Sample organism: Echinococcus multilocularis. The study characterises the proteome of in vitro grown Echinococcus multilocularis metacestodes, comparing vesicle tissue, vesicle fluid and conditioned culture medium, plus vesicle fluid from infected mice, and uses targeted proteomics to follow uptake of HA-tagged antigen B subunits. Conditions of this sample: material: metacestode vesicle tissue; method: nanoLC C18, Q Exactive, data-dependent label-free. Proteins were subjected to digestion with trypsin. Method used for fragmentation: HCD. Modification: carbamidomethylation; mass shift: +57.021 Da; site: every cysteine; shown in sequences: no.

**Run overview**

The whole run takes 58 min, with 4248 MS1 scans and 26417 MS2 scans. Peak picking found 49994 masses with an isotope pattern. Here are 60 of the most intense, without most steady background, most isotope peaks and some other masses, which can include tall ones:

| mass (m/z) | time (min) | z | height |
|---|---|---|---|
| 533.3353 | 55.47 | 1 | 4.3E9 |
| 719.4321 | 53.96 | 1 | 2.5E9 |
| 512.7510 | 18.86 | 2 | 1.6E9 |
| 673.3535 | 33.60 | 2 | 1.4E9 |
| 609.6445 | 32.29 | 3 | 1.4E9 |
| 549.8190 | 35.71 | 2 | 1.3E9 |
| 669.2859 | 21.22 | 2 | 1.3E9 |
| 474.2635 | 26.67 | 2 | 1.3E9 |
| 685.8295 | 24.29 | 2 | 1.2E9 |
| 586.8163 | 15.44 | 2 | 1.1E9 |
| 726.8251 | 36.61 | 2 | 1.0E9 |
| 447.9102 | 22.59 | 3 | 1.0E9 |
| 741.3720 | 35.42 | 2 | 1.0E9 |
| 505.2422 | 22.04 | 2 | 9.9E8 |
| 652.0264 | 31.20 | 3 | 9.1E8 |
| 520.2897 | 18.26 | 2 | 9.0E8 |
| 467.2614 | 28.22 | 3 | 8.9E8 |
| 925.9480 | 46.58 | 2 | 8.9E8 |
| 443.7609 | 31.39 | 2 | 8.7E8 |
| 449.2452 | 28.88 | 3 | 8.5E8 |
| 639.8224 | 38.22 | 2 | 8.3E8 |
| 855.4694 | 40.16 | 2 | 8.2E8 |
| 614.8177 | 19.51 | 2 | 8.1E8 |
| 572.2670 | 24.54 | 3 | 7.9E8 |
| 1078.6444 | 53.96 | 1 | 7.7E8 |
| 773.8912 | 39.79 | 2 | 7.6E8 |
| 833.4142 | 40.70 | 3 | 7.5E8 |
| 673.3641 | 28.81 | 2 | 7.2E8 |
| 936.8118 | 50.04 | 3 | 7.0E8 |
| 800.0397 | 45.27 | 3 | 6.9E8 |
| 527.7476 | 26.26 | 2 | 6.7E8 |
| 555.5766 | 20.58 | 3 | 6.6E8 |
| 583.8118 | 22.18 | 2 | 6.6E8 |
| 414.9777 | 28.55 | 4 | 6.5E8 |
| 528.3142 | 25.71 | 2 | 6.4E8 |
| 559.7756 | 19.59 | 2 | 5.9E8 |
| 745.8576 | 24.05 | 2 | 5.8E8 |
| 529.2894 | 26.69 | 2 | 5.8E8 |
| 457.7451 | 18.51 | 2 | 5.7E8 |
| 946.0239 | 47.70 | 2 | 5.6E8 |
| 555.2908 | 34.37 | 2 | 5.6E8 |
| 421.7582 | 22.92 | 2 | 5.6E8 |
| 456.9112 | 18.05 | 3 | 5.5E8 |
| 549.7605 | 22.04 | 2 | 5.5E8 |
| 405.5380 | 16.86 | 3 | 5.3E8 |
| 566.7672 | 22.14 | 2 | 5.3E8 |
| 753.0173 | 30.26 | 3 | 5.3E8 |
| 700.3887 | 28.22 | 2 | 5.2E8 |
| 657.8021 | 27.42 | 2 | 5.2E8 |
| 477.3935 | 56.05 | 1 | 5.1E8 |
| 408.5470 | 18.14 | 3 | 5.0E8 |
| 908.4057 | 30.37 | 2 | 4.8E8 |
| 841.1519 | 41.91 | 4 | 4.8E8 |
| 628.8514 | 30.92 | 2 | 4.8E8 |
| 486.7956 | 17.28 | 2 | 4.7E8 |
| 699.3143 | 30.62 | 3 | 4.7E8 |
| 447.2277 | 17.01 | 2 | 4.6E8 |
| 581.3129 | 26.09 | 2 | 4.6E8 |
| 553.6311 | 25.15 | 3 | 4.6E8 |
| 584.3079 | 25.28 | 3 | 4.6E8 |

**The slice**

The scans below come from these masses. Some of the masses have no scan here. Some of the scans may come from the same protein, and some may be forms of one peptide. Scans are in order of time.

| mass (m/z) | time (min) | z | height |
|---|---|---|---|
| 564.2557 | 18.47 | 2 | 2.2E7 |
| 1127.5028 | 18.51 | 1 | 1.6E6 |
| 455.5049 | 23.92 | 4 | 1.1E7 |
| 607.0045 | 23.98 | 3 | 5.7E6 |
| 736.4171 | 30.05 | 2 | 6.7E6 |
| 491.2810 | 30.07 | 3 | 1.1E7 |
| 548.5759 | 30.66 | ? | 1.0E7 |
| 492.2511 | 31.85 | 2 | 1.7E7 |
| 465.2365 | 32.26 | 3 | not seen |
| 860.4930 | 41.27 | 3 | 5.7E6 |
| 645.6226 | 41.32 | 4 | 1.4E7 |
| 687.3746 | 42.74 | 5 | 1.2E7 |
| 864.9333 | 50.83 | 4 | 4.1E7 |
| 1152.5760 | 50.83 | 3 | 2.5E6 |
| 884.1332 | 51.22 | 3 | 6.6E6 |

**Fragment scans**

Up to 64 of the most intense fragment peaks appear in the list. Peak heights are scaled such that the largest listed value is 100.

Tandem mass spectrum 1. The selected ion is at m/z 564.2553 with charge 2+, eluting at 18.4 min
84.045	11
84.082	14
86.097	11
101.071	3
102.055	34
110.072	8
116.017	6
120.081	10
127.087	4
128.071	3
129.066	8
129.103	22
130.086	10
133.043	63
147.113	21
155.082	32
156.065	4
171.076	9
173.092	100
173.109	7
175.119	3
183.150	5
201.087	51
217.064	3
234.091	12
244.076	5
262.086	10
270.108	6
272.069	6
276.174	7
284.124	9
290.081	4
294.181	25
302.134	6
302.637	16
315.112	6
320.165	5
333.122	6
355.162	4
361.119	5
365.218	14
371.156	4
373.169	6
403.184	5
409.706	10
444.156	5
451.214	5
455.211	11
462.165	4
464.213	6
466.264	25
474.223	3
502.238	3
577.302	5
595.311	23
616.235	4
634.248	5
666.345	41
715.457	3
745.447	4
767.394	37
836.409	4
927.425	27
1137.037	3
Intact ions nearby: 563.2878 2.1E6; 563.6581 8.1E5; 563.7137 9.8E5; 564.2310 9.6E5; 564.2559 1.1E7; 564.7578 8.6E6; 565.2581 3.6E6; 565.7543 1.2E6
Likeliest peptide: AECTAETAFK (99%)
Protein: NADP dependent malic enzyme (EmuJ_000695200, A0A068Y3R1)
Fragment assignments: 147.11 y1 | 294.18 y2 | 365.22 y3 | 466.26 y4 | 595.31 y5 | 666.35 y6 | 767.39 y7 | 927.43 y8 | 464.21 y8²⁺ | 201.09 b2 | 361.12 b3 | 462.17 b4 | 129.10 y1-H2O | 130.09 y1-NH3 | 577.30 y5-H2O | 455.21 y8-H2O²⁺ | 444.16 b4-H2O | 173.09 a2 | 333.12 a3 | 234.09 int(CT-CO) | 244.08 int(CT-H2O) | 262.09 int(CT) | 272.07 int(EC-H2O) | 284.12 int(TAE-H2O) | 290.08 int(EC) | 302.13 int(TAE) | 373.17 int(AETA) | 403.18 int(TAET) | 84.05 imm(E-H2O) | 84.08 imm(K-NH3) | 102.06 imm(E) | 120.08 imm(F) | 133.04 imm(C(cam))

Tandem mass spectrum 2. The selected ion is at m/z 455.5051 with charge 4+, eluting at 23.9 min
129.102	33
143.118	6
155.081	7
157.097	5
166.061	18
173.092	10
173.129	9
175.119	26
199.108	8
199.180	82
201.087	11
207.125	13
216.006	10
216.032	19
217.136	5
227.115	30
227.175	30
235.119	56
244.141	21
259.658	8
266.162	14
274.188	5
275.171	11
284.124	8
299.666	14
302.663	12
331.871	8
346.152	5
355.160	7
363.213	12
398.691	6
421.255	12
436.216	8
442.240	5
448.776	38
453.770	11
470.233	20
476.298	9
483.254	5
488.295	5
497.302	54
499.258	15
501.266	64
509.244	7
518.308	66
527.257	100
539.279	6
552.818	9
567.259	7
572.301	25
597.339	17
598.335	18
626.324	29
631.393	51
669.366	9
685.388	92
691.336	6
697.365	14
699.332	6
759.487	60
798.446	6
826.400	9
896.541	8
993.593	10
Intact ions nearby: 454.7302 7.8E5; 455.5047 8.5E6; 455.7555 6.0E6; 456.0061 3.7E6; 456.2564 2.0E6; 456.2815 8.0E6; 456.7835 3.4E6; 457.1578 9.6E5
Likeliest peptide: SRPEGVAEPHKLPFVR (99%)
Protein: NADP dependent malic enzyme (EmuJ_000695200, A0A068Y3R1)
Fragment assignments: 175.12 y1 | 274.19 y2 | 421.26 y3 | 518.31 y4 | 259.66 y4²⁺ | 631.39 y5 | 759.49 y6 | 896.54 y7 | 448.78 y7²⁺ | 993.59 y8 | 497.30 y8²⁺ | 331.87 y8³⁺ | 597.34 y10²⁺ | 244.14 b2 | 470.23 b4 | 527.26 b5 | 626.32 b6 | 697.37 b7 | 826.40 b8 | 552.82 y9-H2O²⁺ | 227.12 b2-NH3 | 509.24 b5-H2O | 442.24 a4 | 499.26 a5 | 669.37 a7 | 129.10 int(GV-CO) | 157.10 int(GV) | 173.09 int(AE-CO) | 201.09 int(AE) | 207.13 int(PH-CO) | 235.12 int(PH) | 266.16 int(HK) | 284.12 int(PEG) | 363.21 int(PHK) | 476.30 int(PHKL)

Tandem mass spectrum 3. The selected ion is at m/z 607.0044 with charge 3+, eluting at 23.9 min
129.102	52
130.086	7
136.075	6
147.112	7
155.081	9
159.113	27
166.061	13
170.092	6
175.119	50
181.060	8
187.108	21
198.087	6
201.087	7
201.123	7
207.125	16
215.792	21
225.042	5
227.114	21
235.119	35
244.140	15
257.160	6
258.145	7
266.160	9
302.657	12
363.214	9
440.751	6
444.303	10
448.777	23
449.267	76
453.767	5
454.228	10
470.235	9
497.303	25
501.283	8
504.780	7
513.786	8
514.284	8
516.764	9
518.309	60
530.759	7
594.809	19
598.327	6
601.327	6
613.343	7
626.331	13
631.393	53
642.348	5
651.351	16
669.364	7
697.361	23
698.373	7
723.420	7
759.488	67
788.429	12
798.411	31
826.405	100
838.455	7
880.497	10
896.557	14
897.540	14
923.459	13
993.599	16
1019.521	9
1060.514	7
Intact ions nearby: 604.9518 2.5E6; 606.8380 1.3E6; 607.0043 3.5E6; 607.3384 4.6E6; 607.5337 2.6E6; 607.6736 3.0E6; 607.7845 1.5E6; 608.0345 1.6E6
Same neutral mass as scan 2, at another charge and at about the same time. Recurring here: that scan's b8, y1, y4, y5, y6, y7²⁺, y8 and y8²⁺.
Likeliest peptide: SRPEGVAEPHKLPFVR (99%)
Protein: NADP dependent malic enzyme (EmuJ_000695200, A0A068Y3R1)
Fragment assignments: 175.12 y1 | 518.31 y4 | 631.39 y5 | 759.49 y6 | 448.78 y7²⁺ | 993.60 y8 | 497.30 y8²⁺ | 788.43 y14²⁺ | 244.14 b2 | 470.24 b4 | 626.33 b6 | 697.36 b7 | 826.41 b8 | 923.46 b9 | 1060.51 b10 | 530.76 b10²⁺ | 594.81 b11²⁺ | 651.35 b12²⁺ | 257.16 y2-NH3 | 501.28 y4-NH3 | 227.11 b2-NH3 | 642.35 b12-H2O²⁺ | 598.33 a6 | 669.36 a7 | 798.41 a8 | 601.33 precursor-NH3³⁺ | 201.09 int(AE) | 207.13 int(PH-CO) | 235.12 int(PH) | 266.16 int(HK) | 363.21 int(PHK) | 454.23 int(PEGVA)

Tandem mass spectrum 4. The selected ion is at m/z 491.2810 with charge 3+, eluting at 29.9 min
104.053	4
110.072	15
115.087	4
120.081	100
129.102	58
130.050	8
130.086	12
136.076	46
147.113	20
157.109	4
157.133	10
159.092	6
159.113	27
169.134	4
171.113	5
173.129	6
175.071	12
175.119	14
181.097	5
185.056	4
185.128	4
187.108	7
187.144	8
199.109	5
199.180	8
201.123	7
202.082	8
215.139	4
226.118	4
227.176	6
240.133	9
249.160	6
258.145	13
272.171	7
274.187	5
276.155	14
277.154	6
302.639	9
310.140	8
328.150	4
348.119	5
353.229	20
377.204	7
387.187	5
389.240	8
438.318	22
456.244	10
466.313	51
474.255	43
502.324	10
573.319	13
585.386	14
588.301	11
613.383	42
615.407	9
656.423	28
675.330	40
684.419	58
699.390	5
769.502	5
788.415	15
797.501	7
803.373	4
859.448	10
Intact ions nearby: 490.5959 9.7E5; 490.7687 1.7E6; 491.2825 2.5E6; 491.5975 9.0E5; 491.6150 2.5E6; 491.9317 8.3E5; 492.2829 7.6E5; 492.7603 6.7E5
Likeliest peptide: RPVIFALSNPTEK (99%)
Protein: NADP dependent malic enzyme (EmuJ_000695200, A0A068Y3R1)
Fragment assignments: 147.11 y1 | 276.16 y2 | 377.20 y3 | 474.26 y4 | 588.30 y5 | 675.33 y6 | 788.42 y7 | 859.45 y8 | 353.23 b3 | 466.31 b4 | 613.38 b5 | 684.42 b6 | 797.50 b7 | 129.10 y1-H2O | 130.09 y1-NH3 | 258.15 y2-H2O | 456.24 y4-H2O | 438.32 a4 | 585.39 a5 | 656.42 a6 | 769.50 a7 | 157.13 int(AL-CO) | 171.11 int(PT-CO) | 173.13 int(LS-CO) | 181.10 int(PT-H2O) | 185.13 int(AL) | 199.11 int(PT) | 201.12 int(LS) | 202.08 int(SN) | 310.14 int(PTE-H2O) | 328.15 int(PTE) | 120.08 imm(F)

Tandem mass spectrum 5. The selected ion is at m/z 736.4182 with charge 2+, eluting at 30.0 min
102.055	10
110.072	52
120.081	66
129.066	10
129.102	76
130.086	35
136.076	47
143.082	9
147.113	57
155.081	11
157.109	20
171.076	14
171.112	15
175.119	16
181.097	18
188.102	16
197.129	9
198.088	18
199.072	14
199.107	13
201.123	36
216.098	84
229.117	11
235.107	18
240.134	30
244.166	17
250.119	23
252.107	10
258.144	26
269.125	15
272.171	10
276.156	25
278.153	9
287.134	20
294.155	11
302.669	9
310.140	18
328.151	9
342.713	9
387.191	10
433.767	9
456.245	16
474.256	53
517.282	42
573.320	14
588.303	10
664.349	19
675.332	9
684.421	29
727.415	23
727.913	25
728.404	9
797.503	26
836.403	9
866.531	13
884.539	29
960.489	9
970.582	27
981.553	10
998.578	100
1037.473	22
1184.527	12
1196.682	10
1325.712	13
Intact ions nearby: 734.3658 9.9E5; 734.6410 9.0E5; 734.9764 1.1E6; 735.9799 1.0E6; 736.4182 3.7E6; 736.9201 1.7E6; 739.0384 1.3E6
The same neutral mass as scan 4, in a different charge state and at about the same time. Recurring here: scan 4's b6, b7, y1, y2, y4, y5 and y6.
Likeliest peptide: RPVIFALSNPTEK (99%)
Protein: NADP dependent malic enzyme (EmuJ_000695200, A0A068Y3R1)
Fragment assignments: 147.11 y1 | 276.16 y2 | 474.26 y4 | 588.30 y5 | 675.33 y6 | 684.42 b6 | 342.71 b6²⁺ | 797.50 b7 | 884.54 b8 | 998.58 b9 | 1196.68 b11 | 1325.71 b12 | 129.10 y1-H2O | 130.09 y1-NH3 | 258.14 y2-H2O | 456.25 y4-H2O | 866.53 b8-H2O | 433.77 b8-H2O²⁺ | 981.55 b9-NH3 | 970.58 a9 | 727.42 precursor-H2O²⁺ | 171.11 int(PT-CO) | 181.10 int(PT-H2O) | 197.13 int(PV) | 199.11 int(PT) | 201.12 int(LS) | 310.14 int(PTE-H2O) | 328.15 int(PTE) | 102.06 imm(E) | 120.08 imm(F) | 727.91 precursor-H2O²⁺ M+1

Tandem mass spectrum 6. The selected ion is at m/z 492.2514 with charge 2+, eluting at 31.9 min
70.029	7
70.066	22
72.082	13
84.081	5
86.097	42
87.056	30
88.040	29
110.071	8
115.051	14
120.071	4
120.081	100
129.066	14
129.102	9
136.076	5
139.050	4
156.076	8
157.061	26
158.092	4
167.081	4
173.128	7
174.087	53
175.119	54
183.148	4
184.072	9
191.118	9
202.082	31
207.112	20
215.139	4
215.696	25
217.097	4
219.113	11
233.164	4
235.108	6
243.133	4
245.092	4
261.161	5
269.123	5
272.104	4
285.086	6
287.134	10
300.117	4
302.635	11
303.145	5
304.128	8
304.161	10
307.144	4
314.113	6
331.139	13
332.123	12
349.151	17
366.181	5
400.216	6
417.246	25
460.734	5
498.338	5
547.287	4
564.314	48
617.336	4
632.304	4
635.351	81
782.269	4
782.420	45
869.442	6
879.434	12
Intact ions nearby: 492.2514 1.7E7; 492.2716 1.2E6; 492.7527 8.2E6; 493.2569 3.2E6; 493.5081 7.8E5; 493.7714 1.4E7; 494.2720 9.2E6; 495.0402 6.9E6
Likeliest peptide: NSFAFLER (99%)
Protein: NADP dependent malic enzyme (EmuJ_000695200, A0A068Y3R1)
Fragment assignments: 175.12 y1 | 304.16 y2 | 417.25 y3 | 564.31 y4 | 635.35 y5 | 782.42 y6 | 202.08 b2 | 349.15 b3 | 158.09 y1-NH3 | 287.13 y2-NH3 | 400.22 y3-NH3 | 547.29 y4-NH3 | 617.34 y5-H2O | 184.07 b2-H2O | 331.14 b3-H2O | 332.12 b3-NH3 | 87.06 a1 | 174.09 a2 | 191.12 int(FA-CO) | 207.11 int(SF-CO) | 215.14 int(LE-CO) | 217.10 int(SF-H2O) | 219.11 int(FA) | 233.16 int(FL-CO) | 235.11 int(SF) | 243.13 int(LE) | 261.16 int(FL) | 366.18 int(FAF) | 86.10 imm(L/I) | 120.08 imm(F)

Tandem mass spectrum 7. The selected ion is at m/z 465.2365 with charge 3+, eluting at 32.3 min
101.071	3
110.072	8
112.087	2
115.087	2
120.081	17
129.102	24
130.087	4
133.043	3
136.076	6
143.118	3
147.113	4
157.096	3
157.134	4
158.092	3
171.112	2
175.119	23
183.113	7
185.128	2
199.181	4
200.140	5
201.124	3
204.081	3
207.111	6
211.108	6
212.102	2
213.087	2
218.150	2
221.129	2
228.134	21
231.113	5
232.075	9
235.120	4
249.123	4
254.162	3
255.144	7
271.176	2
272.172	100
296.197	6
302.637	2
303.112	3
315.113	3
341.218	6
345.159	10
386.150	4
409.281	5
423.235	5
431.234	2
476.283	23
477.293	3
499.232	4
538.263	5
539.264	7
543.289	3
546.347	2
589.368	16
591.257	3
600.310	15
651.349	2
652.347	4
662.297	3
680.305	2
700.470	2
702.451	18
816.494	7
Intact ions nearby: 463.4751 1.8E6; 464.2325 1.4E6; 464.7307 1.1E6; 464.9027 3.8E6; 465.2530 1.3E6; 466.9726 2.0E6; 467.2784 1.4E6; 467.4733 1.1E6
Likeliest peptide: CALYTALGGVDPR at M+1 (99%)
Protein: NADP dependent malic enzyme (EmuJ_000695200, A0A068Y3R1)
Fragment assignments: 175.12 y1 | 272.17 y2 | 543.29 y5 | 600.31 y6 | 232.08 b2 | 345.16 b3 | 680.31 b6 | 158.09 y1-NH3 | 254.16 y2-H2O | 255.14 y2-NH3 | 591.26 b5-H2O | 662.30 b6-H2O | 133.04 a1 | 204.08 a2 | 129.10 int(GV-CO) | 143.12 int(LG-CO) | 157.10 int(GV) | 157.13 int(AL-CO) | 171.11 int(LG) | 185.13 int(AL) | 213.09 int(DP) | 228.13 int(LGG) | 112.09 imm(R-NH3) | 136.08 imm(Y)

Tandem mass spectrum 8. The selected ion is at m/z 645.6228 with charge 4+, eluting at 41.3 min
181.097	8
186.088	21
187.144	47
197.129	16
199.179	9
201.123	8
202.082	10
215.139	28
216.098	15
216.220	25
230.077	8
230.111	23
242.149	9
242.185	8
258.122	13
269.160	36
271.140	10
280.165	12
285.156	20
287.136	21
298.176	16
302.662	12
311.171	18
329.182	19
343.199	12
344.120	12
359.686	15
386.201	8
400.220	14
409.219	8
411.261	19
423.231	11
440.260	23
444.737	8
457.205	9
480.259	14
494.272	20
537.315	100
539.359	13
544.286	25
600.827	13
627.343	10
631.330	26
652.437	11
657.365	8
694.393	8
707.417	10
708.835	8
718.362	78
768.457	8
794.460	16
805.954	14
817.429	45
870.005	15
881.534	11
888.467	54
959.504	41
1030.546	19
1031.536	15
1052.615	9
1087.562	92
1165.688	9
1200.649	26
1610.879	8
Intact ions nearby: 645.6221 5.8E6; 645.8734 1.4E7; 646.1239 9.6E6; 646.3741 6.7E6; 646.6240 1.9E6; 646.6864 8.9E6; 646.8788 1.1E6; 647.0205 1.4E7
Likeliest peptide: LTNAVTQIKPTVLIGAAAVSHAFTR (99%)
Protein: NADP dependent malic enzyme (EmuJ_000695200, A0A068Y3R1)
Fragment assignments: 423.23 y3 | 494.27 y4 | 631.33 y5 | 718.36 y6 | 359.69 y6²⁺ | 817.43 y7 | 409.22 y7²⁺ | 888.47 y8 | 444.74 y8²⁺ | 959.50 y9 | 480.26 y9²⁺ | 1030.55 y10 | 1087.56 y11 | 544.29 y11²⁺ | 1200.65 y12 | 600.83 y12²⁺ | 657.37 y13²⁺ | 805.95 y16²⁺ | 870.01 y17²⁺ | 694.39 y20³⁺ | 215.14 b2 | 329.18 b3 | 400.22 b4 | 197.13 b2-H2O | 311.17 b3-H2O | 187.14 a2 | 186.09 int(NA) | 201.12 int(VT) | 216.10 int(TN) | 230.11 int(TQ) | 242.15 int(QI) | 242.19 int(IK) | 271.14 int(GAAA) | 280.17 int(PTV-H2O) | 285.16 int(NAV) | 287.14 int(TNA) | 298.18 int(PTV) | 343.20 int(TQI) | 386.20 int(TNAV) | 411.26 int(PTVL)

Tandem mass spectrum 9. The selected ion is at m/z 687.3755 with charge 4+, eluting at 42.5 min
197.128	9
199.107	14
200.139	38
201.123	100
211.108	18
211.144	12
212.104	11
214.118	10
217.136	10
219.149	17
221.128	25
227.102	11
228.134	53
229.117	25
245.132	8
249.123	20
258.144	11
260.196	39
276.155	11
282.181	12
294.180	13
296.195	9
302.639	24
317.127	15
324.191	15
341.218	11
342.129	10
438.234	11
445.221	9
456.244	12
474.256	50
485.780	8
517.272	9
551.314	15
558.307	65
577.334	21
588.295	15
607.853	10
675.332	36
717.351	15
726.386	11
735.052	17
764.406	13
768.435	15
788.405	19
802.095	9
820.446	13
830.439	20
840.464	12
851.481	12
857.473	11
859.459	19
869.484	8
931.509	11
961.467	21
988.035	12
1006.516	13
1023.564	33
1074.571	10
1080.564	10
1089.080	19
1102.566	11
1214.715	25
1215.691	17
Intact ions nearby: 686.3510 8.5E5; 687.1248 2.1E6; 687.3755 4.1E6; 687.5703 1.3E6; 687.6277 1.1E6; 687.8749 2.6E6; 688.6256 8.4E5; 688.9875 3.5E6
Likeliest peptide: EVLNLMANFNKRPVIFALSNPTEK at M+1 (99%)
Protein: NADP dependent malic enzyme (EmuJ_000695200, A0A068Y3R1)
Fragment assignments: 276.16 y2 | 474.26 y4 | 588.30 y5 | 675.33 y6 | 788.41 y7 | 859.46 y8 | 1006.52 y9 | 857.47 y15²⁺ | 988.04 y17²⁺ | 1023.56 y18²⁺ | 1089.08 y19²⁺ | 726.39 y19³⁺ | 802.10 y21³⁺ | 229.12 b2 | 456.24 b4 | 764.41 b13²⁺ | 258.14 y2-H2O | 1102.57 y10-NH3 | 1080.56 y19-NH3²⁺ | 211.11 b2-H2O | 324.19 b3-H2O | 438.23 b4-H2O | 551.31 b5-H2O | 201.12 a2 | 197.13 int(PV) | 199.11 int(PT) | 200.14 int(LN-CO) | 212.10 int(NP) | 217.14 int(LM-CO) | 228.13 int(LN) | 245.13 int(LM) | 317.13 int(MAN) | 341.22 int(LNL)

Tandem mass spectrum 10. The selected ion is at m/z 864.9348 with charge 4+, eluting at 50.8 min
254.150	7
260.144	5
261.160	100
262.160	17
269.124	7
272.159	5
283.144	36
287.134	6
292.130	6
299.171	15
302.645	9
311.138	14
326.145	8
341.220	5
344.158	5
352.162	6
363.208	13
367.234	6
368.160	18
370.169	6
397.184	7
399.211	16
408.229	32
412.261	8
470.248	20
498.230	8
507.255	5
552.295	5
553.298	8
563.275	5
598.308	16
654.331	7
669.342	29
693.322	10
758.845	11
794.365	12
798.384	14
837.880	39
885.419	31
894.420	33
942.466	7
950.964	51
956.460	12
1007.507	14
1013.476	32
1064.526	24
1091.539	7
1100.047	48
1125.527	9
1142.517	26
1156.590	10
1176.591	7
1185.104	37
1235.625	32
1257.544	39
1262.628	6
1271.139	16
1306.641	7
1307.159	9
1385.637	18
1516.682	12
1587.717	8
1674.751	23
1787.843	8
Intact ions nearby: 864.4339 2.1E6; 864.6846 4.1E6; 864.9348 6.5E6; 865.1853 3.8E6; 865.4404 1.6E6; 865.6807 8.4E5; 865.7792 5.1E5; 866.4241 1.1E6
Likeliest peptide: FLFYGAGSAATGIANILISAMKDEGASEAQAHSR at M+2 (99%)
Protein: NADP dependent malic enzyme (EmuJ_000695200, A0A068Y3R1)
Fragment assignments: 399.21 y3 | 470.25 y4 | 598.31 y5 | 669.34 y6 | 798.38 y7 | 885.42 y8 | 956.46 y9 | 1013.48 y10 | 1142.52 y11 | 1257.54 y12 | 1385.64 y13 | 693.32 y13²⁺ | 1516.68 y14 | 758.85 y14²⁺ | 1587.72 y15 | 794.37 y15²⁺ | 1674.75 y16 | 837.88 y16²⁺ | 1787.84 y17 | 894.42 y17²⁺ | 950.96 y18²⁺ | 1007.51 y19²⁺ | 1064.53 y20²⁺ | 1100.05 y21²⁺ | 1156.59 y22²⁺ | 1185.10 y23²⁺ | 1235.63 y24²⁺ | 1271.14 y25²⁺ | 261.16 b2 | 408.23 b3 | 1091.54 y21-NH3²⁺ | 1176.59 y23-NH3²⁺ | 1262.63 y25-NH3²⁺ | 1125.53 b12-H2O | 254.15 int(TGI-H2O) | 260.14 int(MK) | 272.16 int(TGI) | 283.14 int(FY-CO) | 287.13 int(AGSA) | 292.13 int(YGA) | 299.17 int(IAN) | 311.14 int(FY) | 341.22 int(NIL) | 368.16 int(FYG)

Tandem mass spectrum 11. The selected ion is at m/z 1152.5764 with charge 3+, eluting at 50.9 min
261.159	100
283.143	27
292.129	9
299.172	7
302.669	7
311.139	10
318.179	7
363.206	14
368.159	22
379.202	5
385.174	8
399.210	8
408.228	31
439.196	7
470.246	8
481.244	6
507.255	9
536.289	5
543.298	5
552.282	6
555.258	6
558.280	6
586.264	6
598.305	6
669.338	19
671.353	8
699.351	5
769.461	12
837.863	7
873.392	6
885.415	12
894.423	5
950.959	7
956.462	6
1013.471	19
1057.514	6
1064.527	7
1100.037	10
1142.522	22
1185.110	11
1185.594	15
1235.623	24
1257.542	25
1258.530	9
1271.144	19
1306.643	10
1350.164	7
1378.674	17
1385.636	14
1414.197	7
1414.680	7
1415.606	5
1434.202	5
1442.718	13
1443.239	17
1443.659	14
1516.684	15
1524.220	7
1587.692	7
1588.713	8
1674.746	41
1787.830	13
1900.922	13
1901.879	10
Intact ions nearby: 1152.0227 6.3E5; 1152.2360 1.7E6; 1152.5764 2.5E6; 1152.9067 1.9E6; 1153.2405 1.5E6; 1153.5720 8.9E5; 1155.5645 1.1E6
Likeliest peptide: FLFYGAGSAATGIANILISAMKDEGASEAQAHSR at M+1 (99%)
Protein: NADP dependent malic enzyme (EmuJ_000695200, A0A068Y3R1)
Fragment assignments: 399.21 y3 | 470.25 y4 | 598.31 y5 | 669.34 y6 | 885.42 y8 | 956.46 y9 | 1013.47 y10 | 1142.52 y11 | 1257.54 y12 | 1385.64 y13 | 1516.68 y14 | 1587.69 y15 | 1674.75 y16 | 837.86 y16²⁺ | 1787.83 y17 | 894.42 y17²⁺ | 1900.92 y18 | 950.96 y18²⁺ | 1064.53 y20²⁺ | 1100.04 y21²⁺ | 1185.11 y23²⁺ | 1235.62 y24²⁺ | 1271.14 y25²⁺ | 1306.64 y26²⁺ | 1350.16 y27²⁺ | 1378.67 y28²⁺ | 1414.20 y29²⁺ | 1442.72 y30²⁺ | 1524.22 y31²⁺ | 261.16 b2 | 408.23 b3 | 699.35 b6 | 1434.20 y30-NH3²⁺ | 671.35 a6 | 283.14 int(FY-CO) | 292.13 int(YGA) | 299.17 int(IAN) | 311.14 int(FY) | 368.16 int(FYG) | 439.20 int(FYGA) | 481.24 int(LFYG)

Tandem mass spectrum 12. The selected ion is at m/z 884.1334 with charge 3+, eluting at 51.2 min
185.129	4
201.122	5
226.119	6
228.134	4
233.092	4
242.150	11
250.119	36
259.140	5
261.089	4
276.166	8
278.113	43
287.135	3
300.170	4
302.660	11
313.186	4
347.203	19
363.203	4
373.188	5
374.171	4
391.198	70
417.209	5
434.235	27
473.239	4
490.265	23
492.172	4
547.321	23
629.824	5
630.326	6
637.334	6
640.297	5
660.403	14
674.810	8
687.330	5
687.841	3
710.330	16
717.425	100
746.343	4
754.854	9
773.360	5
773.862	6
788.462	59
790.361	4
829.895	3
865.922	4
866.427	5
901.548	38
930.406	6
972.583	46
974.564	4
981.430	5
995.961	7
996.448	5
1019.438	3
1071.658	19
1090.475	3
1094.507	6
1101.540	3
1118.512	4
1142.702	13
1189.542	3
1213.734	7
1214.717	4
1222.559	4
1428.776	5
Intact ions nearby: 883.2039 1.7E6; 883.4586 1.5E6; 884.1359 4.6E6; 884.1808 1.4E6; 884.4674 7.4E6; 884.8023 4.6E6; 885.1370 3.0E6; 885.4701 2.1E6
Likeliest peptide: NYIVFNDDIQGSAAAVALAGLISATR (99%)
Protein: NADP dependent malic enzyme (EmuJ_000695200, A0A068Y3R1)
Fragment assignments: 276.17 y2 | 347.20 y3 | 434.24 y4 | 547.32 y5 | 660.40 y6 | 717.43 y7 | 788.46 y8 | 901.55 y9 | 972.58 y10 | 1071.66 y11 | 1213.73 y13 | 278.11 b2 | 391.20 b3 | 490.27 b4 | 637.33 b5 | 981.43 b8 | 1094.51 b9 | 259.14 y2-NH3 | 417.21 y4-NH3 | 261.09 b2-NH3 | 373.19 b3-H2O | 374.17 b3-NH3 | 473.24 b4-NH3 | 250.12 a2 | 363.20 a3 | 185.13 int(AL) | 201.12 int(IS) | 242.15 int(IQ) | 287.14 int(GSAA) | 313.19 int(AAAV) | 492.17 int(FNDD)

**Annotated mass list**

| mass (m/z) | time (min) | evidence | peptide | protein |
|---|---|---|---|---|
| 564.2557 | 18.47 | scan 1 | AECTAETAFK | NADP dependent malic enzyme (A0A068Y3R1) |
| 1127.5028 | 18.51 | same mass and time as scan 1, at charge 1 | AECTAETAFK | NADP dependent malic enzyme (A0A068Y3R1) |
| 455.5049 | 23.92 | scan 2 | SRPEGVAEPHKLPFVR | NADP dependent malic enzyme (A0A068Y3R1) |
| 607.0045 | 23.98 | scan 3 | SRPEGVAEPHKLPFVR | NADP dependent malic enzyme (A0A068Y3R1) |
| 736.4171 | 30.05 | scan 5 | RPVIFALSNPTEK | NADP dependent malic enzyme (A0A068Y3R1) |
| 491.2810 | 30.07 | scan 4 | RPVIFALSNPTEK | NADP dependent malic enzyme (A0A068Y3R1) |
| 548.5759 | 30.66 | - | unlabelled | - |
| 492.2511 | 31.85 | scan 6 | NSFAFLER | NADP dependent malic enzyme (A0A068Y3R1) |
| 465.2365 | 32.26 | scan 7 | CALYTALGGVDPR at M+1 | NADP dependent malic enzyme (A0A068Y3R1) |
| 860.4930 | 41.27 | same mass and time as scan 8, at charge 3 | LTNAVTQIKPTVLIGAAAVSHAFTR | NADP dependent malic enzyme (A0A068Y3R1) |
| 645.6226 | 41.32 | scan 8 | LTNAVTQIKPTVLIGAAAVSHAFTR | NADP dependent malic enzyme (A0A068Y3R1) |
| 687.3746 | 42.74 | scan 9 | EVLNLMANFNKRPVIFALSNPTEK at M+1 | NADP dependent malic enzyme (A0A068Y3R1) |
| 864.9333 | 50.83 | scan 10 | FLFYGAGSAATGIANILISAMKDEGASEAQAHSR at M+2 | NADP dependent malic enzyme (A0A068Y3R1) |
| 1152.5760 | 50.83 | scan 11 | FLFYGAGSAATGIANILISAMKDEGASEAQAHSR at M+1 | NADP dependent malic enzyme (A0A068Y3R1) |
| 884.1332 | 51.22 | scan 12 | NYIVFNDDIQGSAAAVALAGLISATR | NADP dependent malic enzyme (A0A068Y3R1) |

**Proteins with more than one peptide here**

- Scans 1, 2, 3, 4, 5, 6, 7, 8, 9, 10, 11 and 12: 9 peptides of NADP dependent malic enzyme (EmuJ_000695200, A0A068Y3R1). These scans cover residues 179-191, 256-263, 267-292, 303-336, 349-364 and 373-431 of its 571 residues.